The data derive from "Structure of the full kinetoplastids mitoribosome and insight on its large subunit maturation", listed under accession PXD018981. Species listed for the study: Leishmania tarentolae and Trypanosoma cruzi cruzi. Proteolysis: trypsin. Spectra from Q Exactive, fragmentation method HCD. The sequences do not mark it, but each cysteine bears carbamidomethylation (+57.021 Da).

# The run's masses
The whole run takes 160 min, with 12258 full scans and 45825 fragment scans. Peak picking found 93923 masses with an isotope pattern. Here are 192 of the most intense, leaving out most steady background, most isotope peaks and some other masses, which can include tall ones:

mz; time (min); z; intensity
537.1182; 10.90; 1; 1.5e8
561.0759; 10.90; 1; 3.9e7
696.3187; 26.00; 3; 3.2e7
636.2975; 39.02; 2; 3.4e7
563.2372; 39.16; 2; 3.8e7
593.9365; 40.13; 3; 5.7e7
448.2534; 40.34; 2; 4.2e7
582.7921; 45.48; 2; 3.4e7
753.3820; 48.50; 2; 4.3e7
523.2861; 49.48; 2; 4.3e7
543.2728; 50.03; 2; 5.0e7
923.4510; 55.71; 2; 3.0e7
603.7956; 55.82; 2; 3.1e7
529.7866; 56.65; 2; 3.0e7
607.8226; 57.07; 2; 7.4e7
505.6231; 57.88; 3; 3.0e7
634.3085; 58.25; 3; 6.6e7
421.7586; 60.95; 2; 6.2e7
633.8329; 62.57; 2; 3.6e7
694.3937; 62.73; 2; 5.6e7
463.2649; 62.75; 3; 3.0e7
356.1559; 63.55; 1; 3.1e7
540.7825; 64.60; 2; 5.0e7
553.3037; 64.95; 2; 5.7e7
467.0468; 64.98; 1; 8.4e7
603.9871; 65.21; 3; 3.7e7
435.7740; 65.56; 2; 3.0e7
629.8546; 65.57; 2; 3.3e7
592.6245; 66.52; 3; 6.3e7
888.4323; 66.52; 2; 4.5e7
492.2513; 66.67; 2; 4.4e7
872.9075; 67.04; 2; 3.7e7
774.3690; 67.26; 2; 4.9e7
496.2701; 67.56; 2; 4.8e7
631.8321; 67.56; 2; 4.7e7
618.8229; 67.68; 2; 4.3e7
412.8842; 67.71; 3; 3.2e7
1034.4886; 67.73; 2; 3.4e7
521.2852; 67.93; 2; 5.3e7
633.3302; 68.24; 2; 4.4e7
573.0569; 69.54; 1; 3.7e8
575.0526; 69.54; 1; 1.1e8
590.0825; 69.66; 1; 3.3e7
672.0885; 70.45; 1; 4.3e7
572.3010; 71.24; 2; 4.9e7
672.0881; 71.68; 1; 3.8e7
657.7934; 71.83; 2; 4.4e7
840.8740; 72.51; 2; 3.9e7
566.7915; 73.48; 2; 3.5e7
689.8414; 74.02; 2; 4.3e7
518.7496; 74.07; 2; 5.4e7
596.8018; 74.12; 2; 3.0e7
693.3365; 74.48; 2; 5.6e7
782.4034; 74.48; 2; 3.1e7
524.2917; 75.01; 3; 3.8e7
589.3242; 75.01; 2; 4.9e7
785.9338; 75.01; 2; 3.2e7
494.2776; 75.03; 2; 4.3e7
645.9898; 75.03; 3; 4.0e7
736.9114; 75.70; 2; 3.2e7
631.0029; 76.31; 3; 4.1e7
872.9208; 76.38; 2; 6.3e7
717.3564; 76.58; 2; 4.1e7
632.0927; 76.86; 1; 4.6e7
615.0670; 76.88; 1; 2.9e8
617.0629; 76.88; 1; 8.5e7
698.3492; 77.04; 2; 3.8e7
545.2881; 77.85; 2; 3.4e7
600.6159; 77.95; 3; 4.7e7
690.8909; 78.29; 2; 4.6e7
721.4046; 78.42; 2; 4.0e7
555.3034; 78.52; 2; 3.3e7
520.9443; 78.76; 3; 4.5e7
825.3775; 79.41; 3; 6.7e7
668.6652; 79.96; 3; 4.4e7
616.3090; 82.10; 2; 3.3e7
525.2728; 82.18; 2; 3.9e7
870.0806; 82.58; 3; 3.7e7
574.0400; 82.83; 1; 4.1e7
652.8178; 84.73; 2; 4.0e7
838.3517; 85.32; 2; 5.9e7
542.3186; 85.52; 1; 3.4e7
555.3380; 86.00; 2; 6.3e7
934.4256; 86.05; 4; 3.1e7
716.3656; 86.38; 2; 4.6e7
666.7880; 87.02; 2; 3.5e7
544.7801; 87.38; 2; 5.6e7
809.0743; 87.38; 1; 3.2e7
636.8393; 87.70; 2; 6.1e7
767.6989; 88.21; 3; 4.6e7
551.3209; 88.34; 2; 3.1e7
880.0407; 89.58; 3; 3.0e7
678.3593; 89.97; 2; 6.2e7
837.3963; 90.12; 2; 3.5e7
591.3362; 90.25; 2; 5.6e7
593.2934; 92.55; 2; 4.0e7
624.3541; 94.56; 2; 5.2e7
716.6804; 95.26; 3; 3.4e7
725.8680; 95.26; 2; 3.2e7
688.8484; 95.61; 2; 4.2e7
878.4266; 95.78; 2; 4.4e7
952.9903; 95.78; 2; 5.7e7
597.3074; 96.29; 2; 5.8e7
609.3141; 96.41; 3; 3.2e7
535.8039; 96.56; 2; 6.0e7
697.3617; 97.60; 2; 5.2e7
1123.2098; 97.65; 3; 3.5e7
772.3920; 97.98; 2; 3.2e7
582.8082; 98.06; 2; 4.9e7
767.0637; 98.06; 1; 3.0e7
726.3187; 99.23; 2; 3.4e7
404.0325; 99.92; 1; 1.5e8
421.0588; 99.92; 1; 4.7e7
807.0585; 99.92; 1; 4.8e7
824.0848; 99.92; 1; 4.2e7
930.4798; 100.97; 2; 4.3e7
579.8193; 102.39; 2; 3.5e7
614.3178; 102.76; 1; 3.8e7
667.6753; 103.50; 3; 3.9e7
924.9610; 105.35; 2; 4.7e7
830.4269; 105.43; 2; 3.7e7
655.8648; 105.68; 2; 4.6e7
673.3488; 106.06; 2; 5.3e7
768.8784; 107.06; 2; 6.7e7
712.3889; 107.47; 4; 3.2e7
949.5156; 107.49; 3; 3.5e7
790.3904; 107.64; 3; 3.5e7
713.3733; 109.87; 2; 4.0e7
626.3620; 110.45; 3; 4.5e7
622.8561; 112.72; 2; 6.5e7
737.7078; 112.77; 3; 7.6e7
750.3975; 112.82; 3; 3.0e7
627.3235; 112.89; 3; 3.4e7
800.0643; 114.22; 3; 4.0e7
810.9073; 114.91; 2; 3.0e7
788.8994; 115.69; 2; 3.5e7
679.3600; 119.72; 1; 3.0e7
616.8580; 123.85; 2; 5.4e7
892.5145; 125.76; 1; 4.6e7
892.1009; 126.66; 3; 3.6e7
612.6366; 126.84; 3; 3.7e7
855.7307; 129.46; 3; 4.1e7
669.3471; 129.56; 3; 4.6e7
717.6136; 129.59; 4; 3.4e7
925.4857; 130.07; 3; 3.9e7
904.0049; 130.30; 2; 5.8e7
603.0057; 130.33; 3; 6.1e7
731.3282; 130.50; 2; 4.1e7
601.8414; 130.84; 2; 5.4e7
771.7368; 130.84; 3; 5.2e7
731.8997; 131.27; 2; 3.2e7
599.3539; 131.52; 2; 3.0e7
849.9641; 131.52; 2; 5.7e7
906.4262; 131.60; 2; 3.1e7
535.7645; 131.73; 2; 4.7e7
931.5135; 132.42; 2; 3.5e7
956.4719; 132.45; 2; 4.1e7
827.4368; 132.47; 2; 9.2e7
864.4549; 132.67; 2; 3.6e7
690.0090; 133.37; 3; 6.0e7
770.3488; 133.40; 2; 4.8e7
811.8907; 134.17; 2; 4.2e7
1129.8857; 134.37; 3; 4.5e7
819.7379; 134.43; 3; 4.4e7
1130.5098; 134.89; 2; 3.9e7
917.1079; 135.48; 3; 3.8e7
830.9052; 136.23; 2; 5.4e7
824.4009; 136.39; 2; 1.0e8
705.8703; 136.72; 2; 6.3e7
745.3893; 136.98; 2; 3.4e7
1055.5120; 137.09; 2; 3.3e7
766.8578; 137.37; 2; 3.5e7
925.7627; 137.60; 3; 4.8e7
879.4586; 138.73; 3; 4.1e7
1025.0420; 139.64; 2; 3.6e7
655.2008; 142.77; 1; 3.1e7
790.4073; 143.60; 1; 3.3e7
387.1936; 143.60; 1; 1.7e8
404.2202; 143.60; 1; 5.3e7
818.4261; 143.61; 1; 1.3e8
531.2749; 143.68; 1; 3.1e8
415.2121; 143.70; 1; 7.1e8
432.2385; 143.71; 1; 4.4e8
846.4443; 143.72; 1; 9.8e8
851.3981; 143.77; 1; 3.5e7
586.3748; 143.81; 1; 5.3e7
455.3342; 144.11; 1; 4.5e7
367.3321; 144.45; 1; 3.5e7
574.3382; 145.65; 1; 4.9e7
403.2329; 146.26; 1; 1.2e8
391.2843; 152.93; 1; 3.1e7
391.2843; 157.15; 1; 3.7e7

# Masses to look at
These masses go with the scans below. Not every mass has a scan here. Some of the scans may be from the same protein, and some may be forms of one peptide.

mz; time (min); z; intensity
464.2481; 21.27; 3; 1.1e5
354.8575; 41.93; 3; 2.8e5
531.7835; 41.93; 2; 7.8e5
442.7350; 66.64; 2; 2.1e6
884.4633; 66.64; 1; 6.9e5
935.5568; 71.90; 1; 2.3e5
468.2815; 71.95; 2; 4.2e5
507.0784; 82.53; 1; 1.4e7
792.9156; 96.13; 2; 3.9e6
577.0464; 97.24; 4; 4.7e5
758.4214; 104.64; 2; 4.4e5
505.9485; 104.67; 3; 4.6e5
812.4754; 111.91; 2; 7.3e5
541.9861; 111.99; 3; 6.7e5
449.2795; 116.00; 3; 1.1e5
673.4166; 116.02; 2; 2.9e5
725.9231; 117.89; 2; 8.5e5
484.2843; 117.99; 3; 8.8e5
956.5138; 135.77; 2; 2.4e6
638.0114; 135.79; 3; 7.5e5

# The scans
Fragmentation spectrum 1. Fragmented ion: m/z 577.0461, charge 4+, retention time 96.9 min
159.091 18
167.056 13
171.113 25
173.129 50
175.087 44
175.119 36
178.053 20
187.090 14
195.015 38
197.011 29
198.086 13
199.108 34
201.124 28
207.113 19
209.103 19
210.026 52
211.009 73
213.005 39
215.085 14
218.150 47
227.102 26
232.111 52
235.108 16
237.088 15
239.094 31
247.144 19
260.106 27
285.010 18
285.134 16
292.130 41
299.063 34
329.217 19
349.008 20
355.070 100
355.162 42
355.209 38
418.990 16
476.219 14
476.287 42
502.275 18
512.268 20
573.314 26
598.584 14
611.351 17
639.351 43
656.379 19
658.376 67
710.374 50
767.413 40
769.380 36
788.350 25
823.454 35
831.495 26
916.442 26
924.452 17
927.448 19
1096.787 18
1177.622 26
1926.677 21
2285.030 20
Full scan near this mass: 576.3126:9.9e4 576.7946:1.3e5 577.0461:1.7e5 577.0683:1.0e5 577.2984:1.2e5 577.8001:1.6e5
Suggested sequence: KISFYQCVTPEQLHAFHAK selected as M+1, 99%
From: EngB-type G domain-containing protein (LtaPh_2206751, A0A640KFP8)
Peak labels: y6 (710.374) | y2 (218.150) | b5 (639.351) | b4 (476.287) | int(PEQ) (355.162) | b6 (767.413) | y3 (355.209) | y13++ (769.380) | y7 (823.454) | y2-NH3 (201.124) | y5 (573.314) | y10 (1177.622) | b7 (927.448) | b3 (329.217) | y4 (502.275) | a5 (611.351)

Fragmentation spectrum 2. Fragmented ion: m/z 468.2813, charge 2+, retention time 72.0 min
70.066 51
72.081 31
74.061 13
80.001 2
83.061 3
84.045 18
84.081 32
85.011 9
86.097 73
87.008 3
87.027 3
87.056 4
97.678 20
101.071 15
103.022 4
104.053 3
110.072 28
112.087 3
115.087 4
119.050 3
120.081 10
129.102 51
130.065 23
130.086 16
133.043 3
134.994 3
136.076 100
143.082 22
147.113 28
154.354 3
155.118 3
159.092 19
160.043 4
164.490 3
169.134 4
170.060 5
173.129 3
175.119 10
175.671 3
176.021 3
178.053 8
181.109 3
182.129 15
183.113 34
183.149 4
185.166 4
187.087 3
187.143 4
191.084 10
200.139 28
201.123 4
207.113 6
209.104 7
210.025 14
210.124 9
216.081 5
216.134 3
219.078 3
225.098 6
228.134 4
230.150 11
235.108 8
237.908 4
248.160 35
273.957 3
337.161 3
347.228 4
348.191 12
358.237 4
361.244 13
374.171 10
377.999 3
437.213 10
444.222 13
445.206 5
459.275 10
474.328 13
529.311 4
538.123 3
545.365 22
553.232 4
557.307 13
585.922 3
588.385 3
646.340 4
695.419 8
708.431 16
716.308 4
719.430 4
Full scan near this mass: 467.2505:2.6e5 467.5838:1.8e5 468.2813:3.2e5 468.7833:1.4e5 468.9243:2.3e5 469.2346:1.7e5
Suggested sequence: QVYALITK, 99%
From: EngB-type G domain-containing protein (LtaPh_2206751, A0A640KFP8)
Peak labels: Y immonium (136.076) | L/I immonium (86.097) | y1-H2O (129.102) | y2 (248.160) | K-NH3 immonium (84.081) | V immonium (72.081) | y1 (147.113) | a2 (200.139) | y5 (545.365) | Q-NH3 immonium (84.045) | y6 (708.431) | y1-NH3 (130.086) | a1 (101.071) | y4 (474.328) | T immonium (74.061) | b5-H2O (557.307) | b4-H2O (444.222) | y3 (361.244) | int(YAL) (348.191) | y2-H2O (230.150) | b3-NH3 (374.171) | prec-H2O++ (459.275) | b2-H2O (210.124) | int(YA) (235.108) | int(YA-CO) (207.113) | b4-NH3 (445.206) | b2 (228.134)

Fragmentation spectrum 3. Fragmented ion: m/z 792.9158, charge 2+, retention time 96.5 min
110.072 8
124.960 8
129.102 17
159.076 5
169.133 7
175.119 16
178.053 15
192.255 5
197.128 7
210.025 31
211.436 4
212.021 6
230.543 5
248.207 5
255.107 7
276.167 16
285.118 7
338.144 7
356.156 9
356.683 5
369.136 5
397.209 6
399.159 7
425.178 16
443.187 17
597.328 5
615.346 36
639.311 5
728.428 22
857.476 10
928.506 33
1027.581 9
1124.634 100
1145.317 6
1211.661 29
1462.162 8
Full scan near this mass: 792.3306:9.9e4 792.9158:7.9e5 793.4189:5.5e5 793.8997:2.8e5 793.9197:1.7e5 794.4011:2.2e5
Suggested sequence: GGTGTSPVAELPLETR, 99%
From: EngB-type G domain-containing protein (LtaPh_2206751, A0A640KFP8)
Peak labels: y10 (1124.634) | y5 (615.346) | y8 (928.506) | y11 (1211.661) | y6 (728.428) | b6-H2O (443.187) | y1 (175.119) | y2 (276.167) | y7 (857.476) | b5-H2O (356.156) | y9 (1027.581) | int(PV-CO) (169.133) | b4-H2O (255.107) | int(PV) (197.128) | int(PVAE) (397.209) | b8-H2O (639.311) | int(GT) (159.076) | y5-H2O (597.328)

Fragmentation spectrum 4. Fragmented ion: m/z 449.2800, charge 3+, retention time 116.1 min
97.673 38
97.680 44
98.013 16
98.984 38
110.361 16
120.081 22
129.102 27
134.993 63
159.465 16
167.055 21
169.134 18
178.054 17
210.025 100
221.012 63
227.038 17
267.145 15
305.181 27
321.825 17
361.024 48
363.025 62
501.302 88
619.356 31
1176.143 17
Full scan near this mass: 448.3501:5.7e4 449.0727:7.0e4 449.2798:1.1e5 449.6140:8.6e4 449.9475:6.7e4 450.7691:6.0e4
Suggested sequence: KVFPFIIPVSAK, 90%
From: EngB-type G domain-containing protein (LtaPh_2206751, A0A640KFP8)
Peak labels: y5 (501.302) | b5 (619.356) | y3 (305.181) | y1-H2O (129.102) | F immonium (120.081)

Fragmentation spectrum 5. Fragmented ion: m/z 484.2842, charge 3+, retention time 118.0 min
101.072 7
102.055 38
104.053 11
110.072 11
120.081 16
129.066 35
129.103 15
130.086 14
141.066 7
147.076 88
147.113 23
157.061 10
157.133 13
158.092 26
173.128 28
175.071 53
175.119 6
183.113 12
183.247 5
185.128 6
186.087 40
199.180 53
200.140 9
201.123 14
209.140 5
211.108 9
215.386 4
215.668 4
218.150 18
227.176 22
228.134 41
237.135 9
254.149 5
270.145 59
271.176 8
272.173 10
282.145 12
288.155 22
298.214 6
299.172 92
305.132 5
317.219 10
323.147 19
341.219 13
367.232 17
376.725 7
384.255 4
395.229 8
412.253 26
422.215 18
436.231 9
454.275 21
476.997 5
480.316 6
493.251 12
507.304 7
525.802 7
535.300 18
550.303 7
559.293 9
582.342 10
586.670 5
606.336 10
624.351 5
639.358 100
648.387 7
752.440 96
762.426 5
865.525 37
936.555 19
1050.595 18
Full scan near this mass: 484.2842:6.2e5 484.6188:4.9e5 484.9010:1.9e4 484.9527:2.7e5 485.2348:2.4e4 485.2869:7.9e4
Suggested sequence: SSLLNALLGQHVAK, 99%
From: EngB-type G domain-containing protein (LtaPh_2206751, A0A640KFP8)
Peak labels: y6 (639.358) | y7 (752.440) | int(LNA) (299.172) | a2 (147.076) | b3-H2O (270.145) | b2 (175.071) | int(LL-CO) (199.180) | int(LN) (228.134) | int(NA) (186.087) | y8 (865.525) | int(LLNA) (412.253) | int(NA-CO) (158.092) | y1 (147.113) | b3 (288.155) | int(LL) (227.176) | y4 (454.275) | int(GQH) (323.147) | y9 (936.555) | y2 (218.150) | int(GQHV) (422.215) | y1-H2O (129.103) | y2-NH3 (201.123) | y1-NH3 (130.086) | int(AL-CO) (157.133) | int(LLN) (341.219) | H immonium (110.072) | b2-H2O (157.061) | y5 (582.342) | y3 (317.219) | int(HV) (237.135) | y2-H2O (200.140) | int(LGQH) (436.231) | y7++ (376.725) | y10++ (525.802) | Q immonium (101.072) | int(AL) (185.128) | int(ALL) (298.214) | int(HV-CO) (209.140)

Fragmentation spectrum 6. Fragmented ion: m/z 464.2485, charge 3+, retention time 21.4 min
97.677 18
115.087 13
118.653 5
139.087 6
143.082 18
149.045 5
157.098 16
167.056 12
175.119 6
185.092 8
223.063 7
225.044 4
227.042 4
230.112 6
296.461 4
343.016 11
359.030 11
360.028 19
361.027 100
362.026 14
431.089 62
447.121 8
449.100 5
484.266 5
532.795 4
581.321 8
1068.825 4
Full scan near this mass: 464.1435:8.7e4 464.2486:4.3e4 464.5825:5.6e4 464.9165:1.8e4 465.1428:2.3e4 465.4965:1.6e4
Suggested sequence: AASPPGAAVGSGHRR, 90%
From: EngB-type G domain-containing protein (LtaPh_2206751, A0A640KFP8)
Peak labels: b2 (143.082) | a2 (115.087) | y12++ (581.321) | b3 (230.112) | y1 (175.119) | y10++ (484.266) | y11++ (532.795)

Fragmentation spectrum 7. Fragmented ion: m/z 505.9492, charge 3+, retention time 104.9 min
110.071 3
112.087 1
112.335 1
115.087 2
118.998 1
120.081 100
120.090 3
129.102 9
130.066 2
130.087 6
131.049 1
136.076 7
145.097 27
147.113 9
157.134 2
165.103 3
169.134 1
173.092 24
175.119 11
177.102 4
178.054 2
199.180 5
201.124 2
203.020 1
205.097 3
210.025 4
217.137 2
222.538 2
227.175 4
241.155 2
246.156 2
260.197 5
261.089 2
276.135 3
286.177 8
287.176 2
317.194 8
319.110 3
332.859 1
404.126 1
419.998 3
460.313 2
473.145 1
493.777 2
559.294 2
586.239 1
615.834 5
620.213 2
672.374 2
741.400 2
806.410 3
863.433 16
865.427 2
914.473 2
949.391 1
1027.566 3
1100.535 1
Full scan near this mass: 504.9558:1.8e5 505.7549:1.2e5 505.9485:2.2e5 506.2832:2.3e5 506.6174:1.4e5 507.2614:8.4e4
Suggested sequence: TALLMEVGRIDAAR, 99%
From: EngB-type G domain-containing protein (LtaPh_2206751, A0A640KFP8)
Peak labels: a2 (145.097) | b2 (173.092) | y1 (175.119) | b3 (286.177) | y3 (317.194) | y11++ (615.834) | y7-NH3 (741.400) | y10++ (559.294) | y12++ (672.374) | y9++ (493.777) | y2 (246.156) | R-NH3 immonium (112.087)

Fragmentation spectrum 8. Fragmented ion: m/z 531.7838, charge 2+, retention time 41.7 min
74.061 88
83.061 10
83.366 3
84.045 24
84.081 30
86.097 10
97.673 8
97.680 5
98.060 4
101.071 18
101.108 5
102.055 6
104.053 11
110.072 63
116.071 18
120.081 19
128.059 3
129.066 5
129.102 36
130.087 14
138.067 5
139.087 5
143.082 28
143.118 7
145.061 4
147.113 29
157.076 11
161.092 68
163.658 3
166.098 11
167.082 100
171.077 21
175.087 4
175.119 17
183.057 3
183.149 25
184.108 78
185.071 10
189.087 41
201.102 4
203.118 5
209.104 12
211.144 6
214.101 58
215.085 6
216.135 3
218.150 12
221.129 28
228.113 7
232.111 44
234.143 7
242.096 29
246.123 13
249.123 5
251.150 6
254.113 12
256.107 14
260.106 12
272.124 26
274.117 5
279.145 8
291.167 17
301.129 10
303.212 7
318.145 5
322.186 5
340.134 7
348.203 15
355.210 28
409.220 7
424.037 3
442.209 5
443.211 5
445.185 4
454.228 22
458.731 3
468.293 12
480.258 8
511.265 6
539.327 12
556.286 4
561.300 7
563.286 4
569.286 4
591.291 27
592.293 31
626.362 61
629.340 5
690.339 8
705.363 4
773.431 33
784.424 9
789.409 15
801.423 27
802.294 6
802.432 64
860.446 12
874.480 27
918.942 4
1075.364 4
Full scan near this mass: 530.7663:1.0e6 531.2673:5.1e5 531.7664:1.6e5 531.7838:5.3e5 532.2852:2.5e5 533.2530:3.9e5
Suggested sequence: TSTFSALHAK, 99%
From: EngB-type G domain-containing protein (LtaPh_2206751, A0A640KFP8)
Peak labels: a1 (74.061) | a2 (161.092) | H immonium (110.072) | y6 (626.362) | b2 (189.087) | y1-H2O (129.102) | y7 (773.431) | K-NH3 immonium (84.081) | y1 (147.113) | y3 (355.210) | y8 (874.480) | b3-H2O (272.124) | b2-H2O (171.077) | F immonium (120.081) | y1-NH3 (130.087) | y5 (539.327) | y2 (218.150) | y4 (468.293) | L/I immonium (86.097) | int(SALH) (409.220) | int(ALH) (322.186) | K immonium (101.108) | b9++ (458.731)

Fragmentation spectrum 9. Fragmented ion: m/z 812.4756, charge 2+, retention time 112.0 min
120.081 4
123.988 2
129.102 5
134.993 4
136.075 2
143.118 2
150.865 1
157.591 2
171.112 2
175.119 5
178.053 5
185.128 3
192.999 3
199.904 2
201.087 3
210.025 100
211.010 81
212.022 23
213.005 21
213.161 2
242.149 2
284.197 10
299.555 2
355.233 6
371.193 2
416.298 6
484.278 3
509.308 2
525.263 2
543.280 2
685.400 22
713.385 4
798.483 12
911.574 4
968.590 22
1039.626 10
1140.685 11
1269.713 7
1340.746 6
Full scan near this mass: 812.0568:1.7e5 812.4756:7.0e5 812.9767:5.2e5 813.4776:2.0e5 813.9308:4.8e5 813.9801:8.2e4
Suggested sequence: GLIAETAGIIPGDKLR, 99%
From: EngB-type G domain-containing protein (LtaPh_2206751, A0A640KFP8)
Peak labels: y6 (685.400) | y9 (968.590) | y7 (798.483) | y11 (1140.685) | y10 (1039.626) | b3 (284.197) | y12 (1269.713) | b4 (355.233) | y3 (416.298) | y13 (1340.746) | y1 (175.119) | y8 (911.574) | b8 (713.385) | b5 (484.278) | a2 (143.118) | b2 (171.112) | int(AGI) (242.149)

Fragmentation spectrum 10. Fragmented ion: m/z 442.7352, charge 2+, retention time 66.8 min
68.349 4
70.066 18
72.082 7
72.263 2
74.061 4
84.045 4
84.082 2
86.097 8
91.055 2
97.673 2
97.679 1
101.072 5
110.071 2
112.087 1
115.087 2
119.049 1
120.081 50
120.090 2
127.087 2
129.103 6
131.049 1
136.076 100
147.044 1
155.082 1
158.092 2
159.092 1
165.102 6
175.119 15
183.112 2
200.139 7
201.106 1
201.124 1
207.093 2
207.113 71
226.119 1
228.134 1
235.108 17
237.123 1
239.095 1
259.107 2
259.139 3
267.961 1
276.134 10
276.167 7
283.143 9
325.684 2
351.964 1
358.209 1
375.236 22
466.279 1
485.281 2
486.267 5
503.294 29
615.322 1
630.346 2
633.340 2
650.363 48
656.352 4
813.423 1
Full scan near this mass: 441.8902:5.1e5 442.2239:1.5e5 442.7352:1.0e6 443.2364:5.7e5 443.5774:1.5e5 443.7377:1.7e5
Suggested sequence: AYFQVTR, 99%
From: EngB-type G domain-containing protein (LtaPh_2206751, A0A640KFP8)
Peak labels: Y immonium (136.076) | a2 (207.113) | F immonium (120.081) | y5 (650.363) | y4 (503.294) | y3 (375.236) | b2 (235.108) | y1 (175.119) | int(FQ) (276.134) | y2 (276.167) | V immonium (72.082) | int(QV-CO) (200.139) | y4-NH3 (486.267) | Q immonium (101.072) | Q-NH3 immonium (84.045) | T immonium (74.061) | y2-NH3 (259.139) | y1-NH3 (158.092) | y4-H2O (485.281) | y5-NH3 (633.340) | y5++ (325.684) | int(VT-H2O) (183.112) | int(VT) (201.124) | int(QV) (228.134) | R-NH3 immonium (112.087) | y6 (813.423) | y3-NH3 (358.209)

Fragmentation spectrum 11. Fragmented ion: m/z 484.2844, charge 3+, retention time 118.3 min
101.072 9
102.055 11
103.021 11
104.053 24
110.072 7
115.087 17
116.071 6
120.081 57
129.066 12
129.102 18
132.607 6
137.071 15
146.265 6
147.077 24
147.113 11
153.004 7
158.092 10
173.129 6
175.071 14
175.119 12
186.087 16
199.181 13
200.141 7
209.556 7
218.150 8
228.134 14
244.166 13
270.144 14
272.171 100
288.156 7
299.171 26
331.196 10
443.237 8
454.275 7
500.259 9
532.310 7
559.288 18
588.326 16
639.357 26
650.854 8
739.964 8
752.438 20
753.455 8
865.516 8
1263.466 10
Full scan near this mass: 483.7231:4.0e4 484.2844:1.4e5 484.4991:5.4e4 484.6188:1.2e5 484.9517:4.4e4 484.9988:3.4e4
Same precursor as scan 5 and at about the same time. Recurring here: scan 5's b2, b3, y1, y2, y4, y6, y7 and y8.
Suggested sequence: SSLLNALLGQHVAK, 99%
From: EngB-type G domain-containing protein (LtaPh_2206751, A0A640KFP8)
Peak labels: int(LNA) (299.171) | y6 (639.357) | a2 (147.077) | y7 (752.438) | y1-H2O (129.102) | b2 (175.071) | b3-H2O (270.144) | y1 (147.113) | Q immonium (101.072) | y8 (865.516) | y2 (218.150) | H immonium (110.072) | y4 (454.275) | b3 (288.156) | y2-H2O (200.141)

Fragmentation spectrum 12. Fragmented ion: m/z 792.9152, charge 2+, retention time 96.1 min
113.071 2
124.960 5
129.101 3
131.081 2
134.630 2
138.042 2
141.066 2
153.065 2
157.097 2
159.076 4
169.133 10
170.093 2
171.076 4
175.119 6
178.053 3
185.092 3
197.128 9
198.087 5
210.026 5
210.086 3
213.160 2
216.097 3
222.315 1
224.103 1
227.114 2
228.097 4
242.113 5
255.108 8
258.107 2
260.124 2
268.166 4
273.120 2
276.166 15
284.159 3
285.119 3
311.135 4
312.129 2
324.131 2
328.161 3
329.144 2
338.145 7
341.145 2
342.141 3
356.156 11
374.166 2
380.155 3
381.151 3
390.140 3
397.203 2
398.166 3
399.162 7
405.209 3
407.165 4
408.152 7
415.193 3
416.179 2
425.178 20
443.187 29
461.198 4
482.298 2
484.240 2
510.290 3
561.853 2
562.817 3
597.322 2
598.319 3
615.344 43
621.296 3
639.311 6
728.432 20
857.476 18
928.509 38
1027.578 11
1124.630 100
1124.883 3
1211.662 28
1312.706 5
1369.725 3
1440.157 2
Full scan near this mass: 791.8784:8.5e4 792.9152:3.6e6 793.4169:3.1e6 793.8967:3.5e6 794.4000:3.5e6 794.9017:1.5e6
The same precursor as scan 3 and at about the same time. Recurring here: scan 3's y2, y5, y6, y7, y8, y9, y10 and y11.
Suggested sequence: GGTGTSPVAELPLETR, 99%
From: EngB-type G domain-containing protein (LtaPh_2206751, A0A640KFP8)
Peak labels: y10 (1124.630) | y5 (615.344) | y8 (928.509) | b6-H2O (443.187) | y11 (1211.662) | y6 (728.432) | y7 (857.476) | y2 (276.166) | y9 (1027.578) | b5-H2O (356.156) | int(PV-CO) (169.133) | int(PV) (197.128) | b4-H2O (255.108) | b8-H2O (639.311) | y1 (175.119) | b3-H2O (198.087) | y12 (1312.706) | int(TGT-H2O) (242.113) | b6 (461.198) | int(PVA) (268.166) | int(GT) (159.076) | b3 (216.097) | y5-NH3 (598.319) | int(SPV) (284.159) | y10++ (562.817) | y3 (405.209) | int(PVAEL) (510.290) | int(SP) (185.092) | y13 (1369.725) | int(GT-H2O) (141.066) | int(SP-CO) (157.097) | b5 (374.166) | int(GT-CO) (131.081) | b4 (273.120) | int(TGT) (260.124)

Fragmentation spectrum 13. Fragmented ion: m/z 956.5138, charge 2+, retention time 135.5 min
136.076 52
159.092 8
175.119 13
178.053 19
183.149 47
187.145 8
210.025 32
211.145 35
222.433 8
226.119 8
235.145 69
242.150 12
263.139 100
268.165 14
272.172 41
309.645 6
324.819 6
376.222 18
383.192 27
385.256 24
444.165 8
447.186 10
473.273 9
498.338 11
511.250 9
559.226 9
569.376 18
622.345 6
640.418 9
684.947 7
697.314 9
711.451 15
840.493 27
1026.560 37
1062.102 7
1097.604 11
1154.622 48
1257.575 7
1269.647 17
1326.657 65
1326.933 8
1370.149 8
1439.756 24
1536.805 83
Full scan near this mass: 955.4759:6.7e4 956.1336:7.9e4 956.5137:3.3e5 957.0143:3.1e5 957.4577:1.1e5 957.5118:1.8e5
Suggested sequence: YVLPLGDGAADEAAALLPR, 99%
From: EngB-type G domain-containing protein (LtaPh_2206751, A0A640KFP8)
Peak labels: b2 (263.139) | y16 (1536.805) | a2 (235.145) | y14 (1326.657) | Y immonium (136.076) | y12 (1154.622) | int(LP-CO) (183.149) | y2 (272.172) | y10 (1026.560) | int(LP) (211.145) | int(PLGD) (383.192) | y8 (840.493) | y15 (1439.756) | y3 (385.256) | y5 (569.376) | b3 (376.222) | y13 (1269.647) | y7 (711.451) | int(PLG) (268.165) | y1 (175.119) | y4 (498.338) | y11 (1097.604) | int(PLGDGA) (511.250) | b4 (473.273) | y6 (640.418)

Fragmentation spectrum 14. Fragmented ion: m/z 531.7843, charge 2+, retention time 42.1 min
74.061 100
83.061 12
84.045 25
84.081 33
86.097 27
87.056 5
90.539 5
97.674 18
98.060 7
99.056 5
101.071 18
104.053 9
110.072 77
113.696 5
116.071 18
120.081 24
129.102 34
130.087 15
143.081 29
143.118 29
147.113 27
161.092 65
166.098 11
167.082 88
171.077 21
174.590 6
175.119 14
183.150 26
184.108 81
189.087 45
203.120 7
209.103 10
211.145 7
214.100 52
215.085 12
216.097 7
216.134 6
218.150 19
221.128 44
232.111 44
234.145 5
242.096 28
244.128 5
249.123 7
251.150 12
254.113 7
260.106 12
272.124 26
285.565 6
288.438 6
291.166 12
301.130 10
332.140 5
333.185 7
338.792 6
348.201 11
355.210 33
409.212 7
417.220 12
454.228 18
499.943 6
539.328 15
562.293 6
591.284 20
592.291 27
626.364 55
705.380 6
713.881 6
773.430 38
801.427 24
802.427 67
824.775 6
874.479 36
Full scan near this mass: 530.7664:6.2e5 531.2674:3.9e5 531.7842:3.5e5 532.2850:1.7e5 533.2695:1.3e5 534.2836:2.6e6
Same precursor as scan 8 and at about the same time. Recurring here: scan 8's b2, y1, y2, y3, y5, y6, y7 and y8.
Suggested sequence: TSTFSALHAK, 99%
From: EngB-type G domain-containing protein (LtaPh_2206751, A0A640KFP8)
Peak labels: a1 (74.061) | H immonium (110.072) | a2 (161.092) | y6 (626.364) | b2 (189.087) | y7 (773.430) | y8 (874.479) | y1-H2O (129.102) | y3 (355.210) | K-NH3 immonium (84.081) | y1 (147.113) | L/I immonium (86.097) | b3-H2O (272.124) | F immonium (120.081) | b2-H2O (171.077) | y2 (218.150) | y1-NH3 (130.087) | y5 (539.328)

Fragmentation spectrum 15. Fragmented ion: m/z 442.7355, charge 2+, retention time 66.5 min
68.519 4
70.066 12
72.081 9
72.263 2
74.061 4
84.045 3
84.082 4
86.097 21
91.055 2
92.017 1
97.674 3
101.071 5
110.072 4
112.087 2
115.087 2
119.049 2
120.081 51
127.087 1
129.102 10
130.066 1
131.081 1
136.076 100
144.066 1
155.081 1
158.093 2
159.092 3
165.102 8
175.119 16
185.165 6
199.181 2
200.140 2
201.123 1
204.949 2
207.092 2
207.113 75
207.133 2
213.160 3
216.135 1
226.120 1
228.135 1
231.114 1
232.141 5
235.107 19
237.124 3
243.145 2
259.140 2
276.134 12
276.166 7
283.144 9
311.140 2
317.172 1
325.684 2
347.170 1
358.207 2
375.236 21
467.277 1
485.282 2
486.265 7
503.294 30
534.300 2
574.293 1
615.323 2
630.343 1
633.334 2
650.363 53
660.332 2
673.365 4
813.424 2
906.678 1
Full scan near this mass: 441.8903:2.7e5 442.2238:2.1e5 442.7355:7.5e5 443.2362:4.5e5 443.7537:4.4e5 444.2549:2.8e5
The same precursor as scan 10 and at about the same time. Recurring here: scan 10's b2, y1, y2, y3, y4, y5, y5++ and y6.
Suggested sequence: AYFQVTR, 99%
From: EngB-type G domain-containing protein (LtaPh_2206751, A0A640KFP8)
Peak labels: Y immonium (136.076) | a2 (207.113) | y5 (650.363) | F immonium (120.081) | y4 (503.294) | y3 (375.236) | b2 (235.107) | y1 (175.119) | int(FQ) (276.134) | int(YF-CO) (283.144) | V immonium (72.081) | y2 (276.166) | y4-NH3 (486.265) | Q immonium (101.071) | T immonium (74.061) | Q-NH3 immonium (84.045) | y4-H2O (485.282) | y2-NH3 (259.140) | y1-NH3 (158.093) | y5++ (325.684) | R-NH3 immonium (112.087) | y5-NH3 (633.334) | y3-NH3 (358.207) | y4-H2O++ (243.145) | int(YF) (311.140) | y6 (813.424) | int(QV-CO) (200.140) | y5-NH3++ (317.172) | int(QV) (228.135) | int(VT) (201.123)

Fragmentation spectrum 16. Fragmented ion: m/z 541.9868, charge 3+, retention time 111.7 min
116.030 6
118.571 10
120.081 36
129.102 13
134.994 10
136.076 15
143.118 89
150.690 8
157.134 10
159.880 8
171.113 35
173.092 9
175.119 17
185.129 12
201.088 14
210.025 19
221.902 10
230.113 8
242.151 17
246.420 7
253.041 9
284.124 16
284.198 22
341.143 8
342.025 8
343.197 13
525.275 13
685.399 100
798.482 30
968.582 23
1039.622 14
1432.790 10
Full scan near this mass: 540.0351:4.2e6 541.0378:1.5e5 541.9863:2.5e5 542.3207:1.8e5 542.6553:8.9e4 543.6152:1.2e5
Same neutral mass as scan 9, in a different charge state and at about the same time. Shared peaks include that scan's b2, b3, y1, y6, y7, y9 and y10.
Suggested sequence: GLIAETAGIIPGDKLR, 90%
From: EngB-type G domain-containing protein (LtaPh_2206751, A0A640KFP8)
Peak labels: y6 (685.399) | a2 (143.118) | b2 (171.113) | y7 (798.482) | y9 (968.582) | b3 (284.198) | int(AGI) (242.151) | y1 (175.119) | y10 (1039.622) | int(AE) (201.088) | y6++ (343.197) | int(IA) (185.129) | int(IA-CO) (157.134) | b15-NH3 (1432.790) | int(TA) (173.092) | int(TAG) (230.113)

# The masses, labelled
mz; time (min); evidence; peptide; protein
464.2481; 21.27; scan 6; AASPPGAAVGSGHRR; EngB-type G domain-containing protein (A0A640KFP8)
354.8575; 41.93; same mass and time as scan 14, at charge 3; TSTFSALHAK; EngB-type G domain-containing protein (A0A640KFP8)
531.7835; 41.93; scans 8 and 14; TSTFSALHAK; EngB-type G domain-containing protein (A0A640KFP8)
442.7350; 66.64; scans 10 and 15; AYFQVTR; EngB-type G domain-containing protein (A0A640KFP8)
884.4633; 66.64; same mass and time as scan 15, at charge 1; AYFQVTR; EngB-type G domain-containing protein (A0A640KFP8)
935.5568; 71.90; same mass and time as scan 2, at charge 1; QVYALITK; EngB-type G domain-containing protein (A0A640KFP8)
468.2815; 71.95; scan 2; QVYALITK; EngB-type G domain-containing protein (A0A640KFP8)
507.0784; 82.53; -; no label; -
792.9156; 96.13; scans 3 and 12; GGTGTSPVAELPLETR; EngB-type G domain-containing protein (A0A640KFP8)
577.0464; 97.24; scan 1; KISFYQCVTPEQLHAFHAK selected as M+1; EngB-type G domain-containing protein (A0A640KFP8)
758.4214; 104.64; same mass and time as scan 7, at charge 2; TALLMEVGRIDAAR; EngB-type G domain-containing protein (A0A640KFP8)
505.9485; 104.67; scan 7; TALLMEVGRIDAAR; EngB-type G domain-containing protein (A0A640KFP8)
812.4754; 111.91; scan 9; GLIAETAGIIPGDKLR; EngB-type G domain-containing protein (A0A640KFP8)
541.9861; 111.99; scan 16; GLIAETAGIIPGDKLR; EngB-type G domain-containing protein (A0A640KFP8)
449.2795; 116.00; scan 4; KVFPFIIPVSAK; EngB-type G domain-containing protein (A0A640KFP8)
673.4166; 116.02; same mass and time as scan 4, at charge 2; KVFPFIIPVSAK; EngB-type G domain-containing protein (A0A640KFP8)
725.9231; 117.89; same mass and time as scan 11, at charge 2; SSLLNALLGQHVAK; EngB-type G domain-containing protein (A0A640KFP8)
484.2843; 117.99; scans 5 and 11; SSLLNALLGQHVAK; EngB-type G domain-containing protein (A0A640KFP8)
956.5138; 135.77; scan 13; YVLPLGDGAADEAAALLPR; EngB-type G domain-containing protein (A0A640KFP8)
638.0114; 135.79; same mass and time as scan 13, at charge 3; YVLPLGDGAADEAAALLPR; EngB-type G domain-containing protein (A0A640KFP8)

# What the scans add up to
- Scans 1, 2, 3, 4, 5, 6, 7, 8, 9, 10, 11, 12, 13, 14, 15 and 16: 11 peptides of EngB-type G domain-containing protein (LtaPh_2206751, A0A640KFP8). These scans cover residues 369-378, 426-439, 449-467, 570-577, 584-595, 605-620, 633-646, 655-677 and 719-752 of its 1155 residues.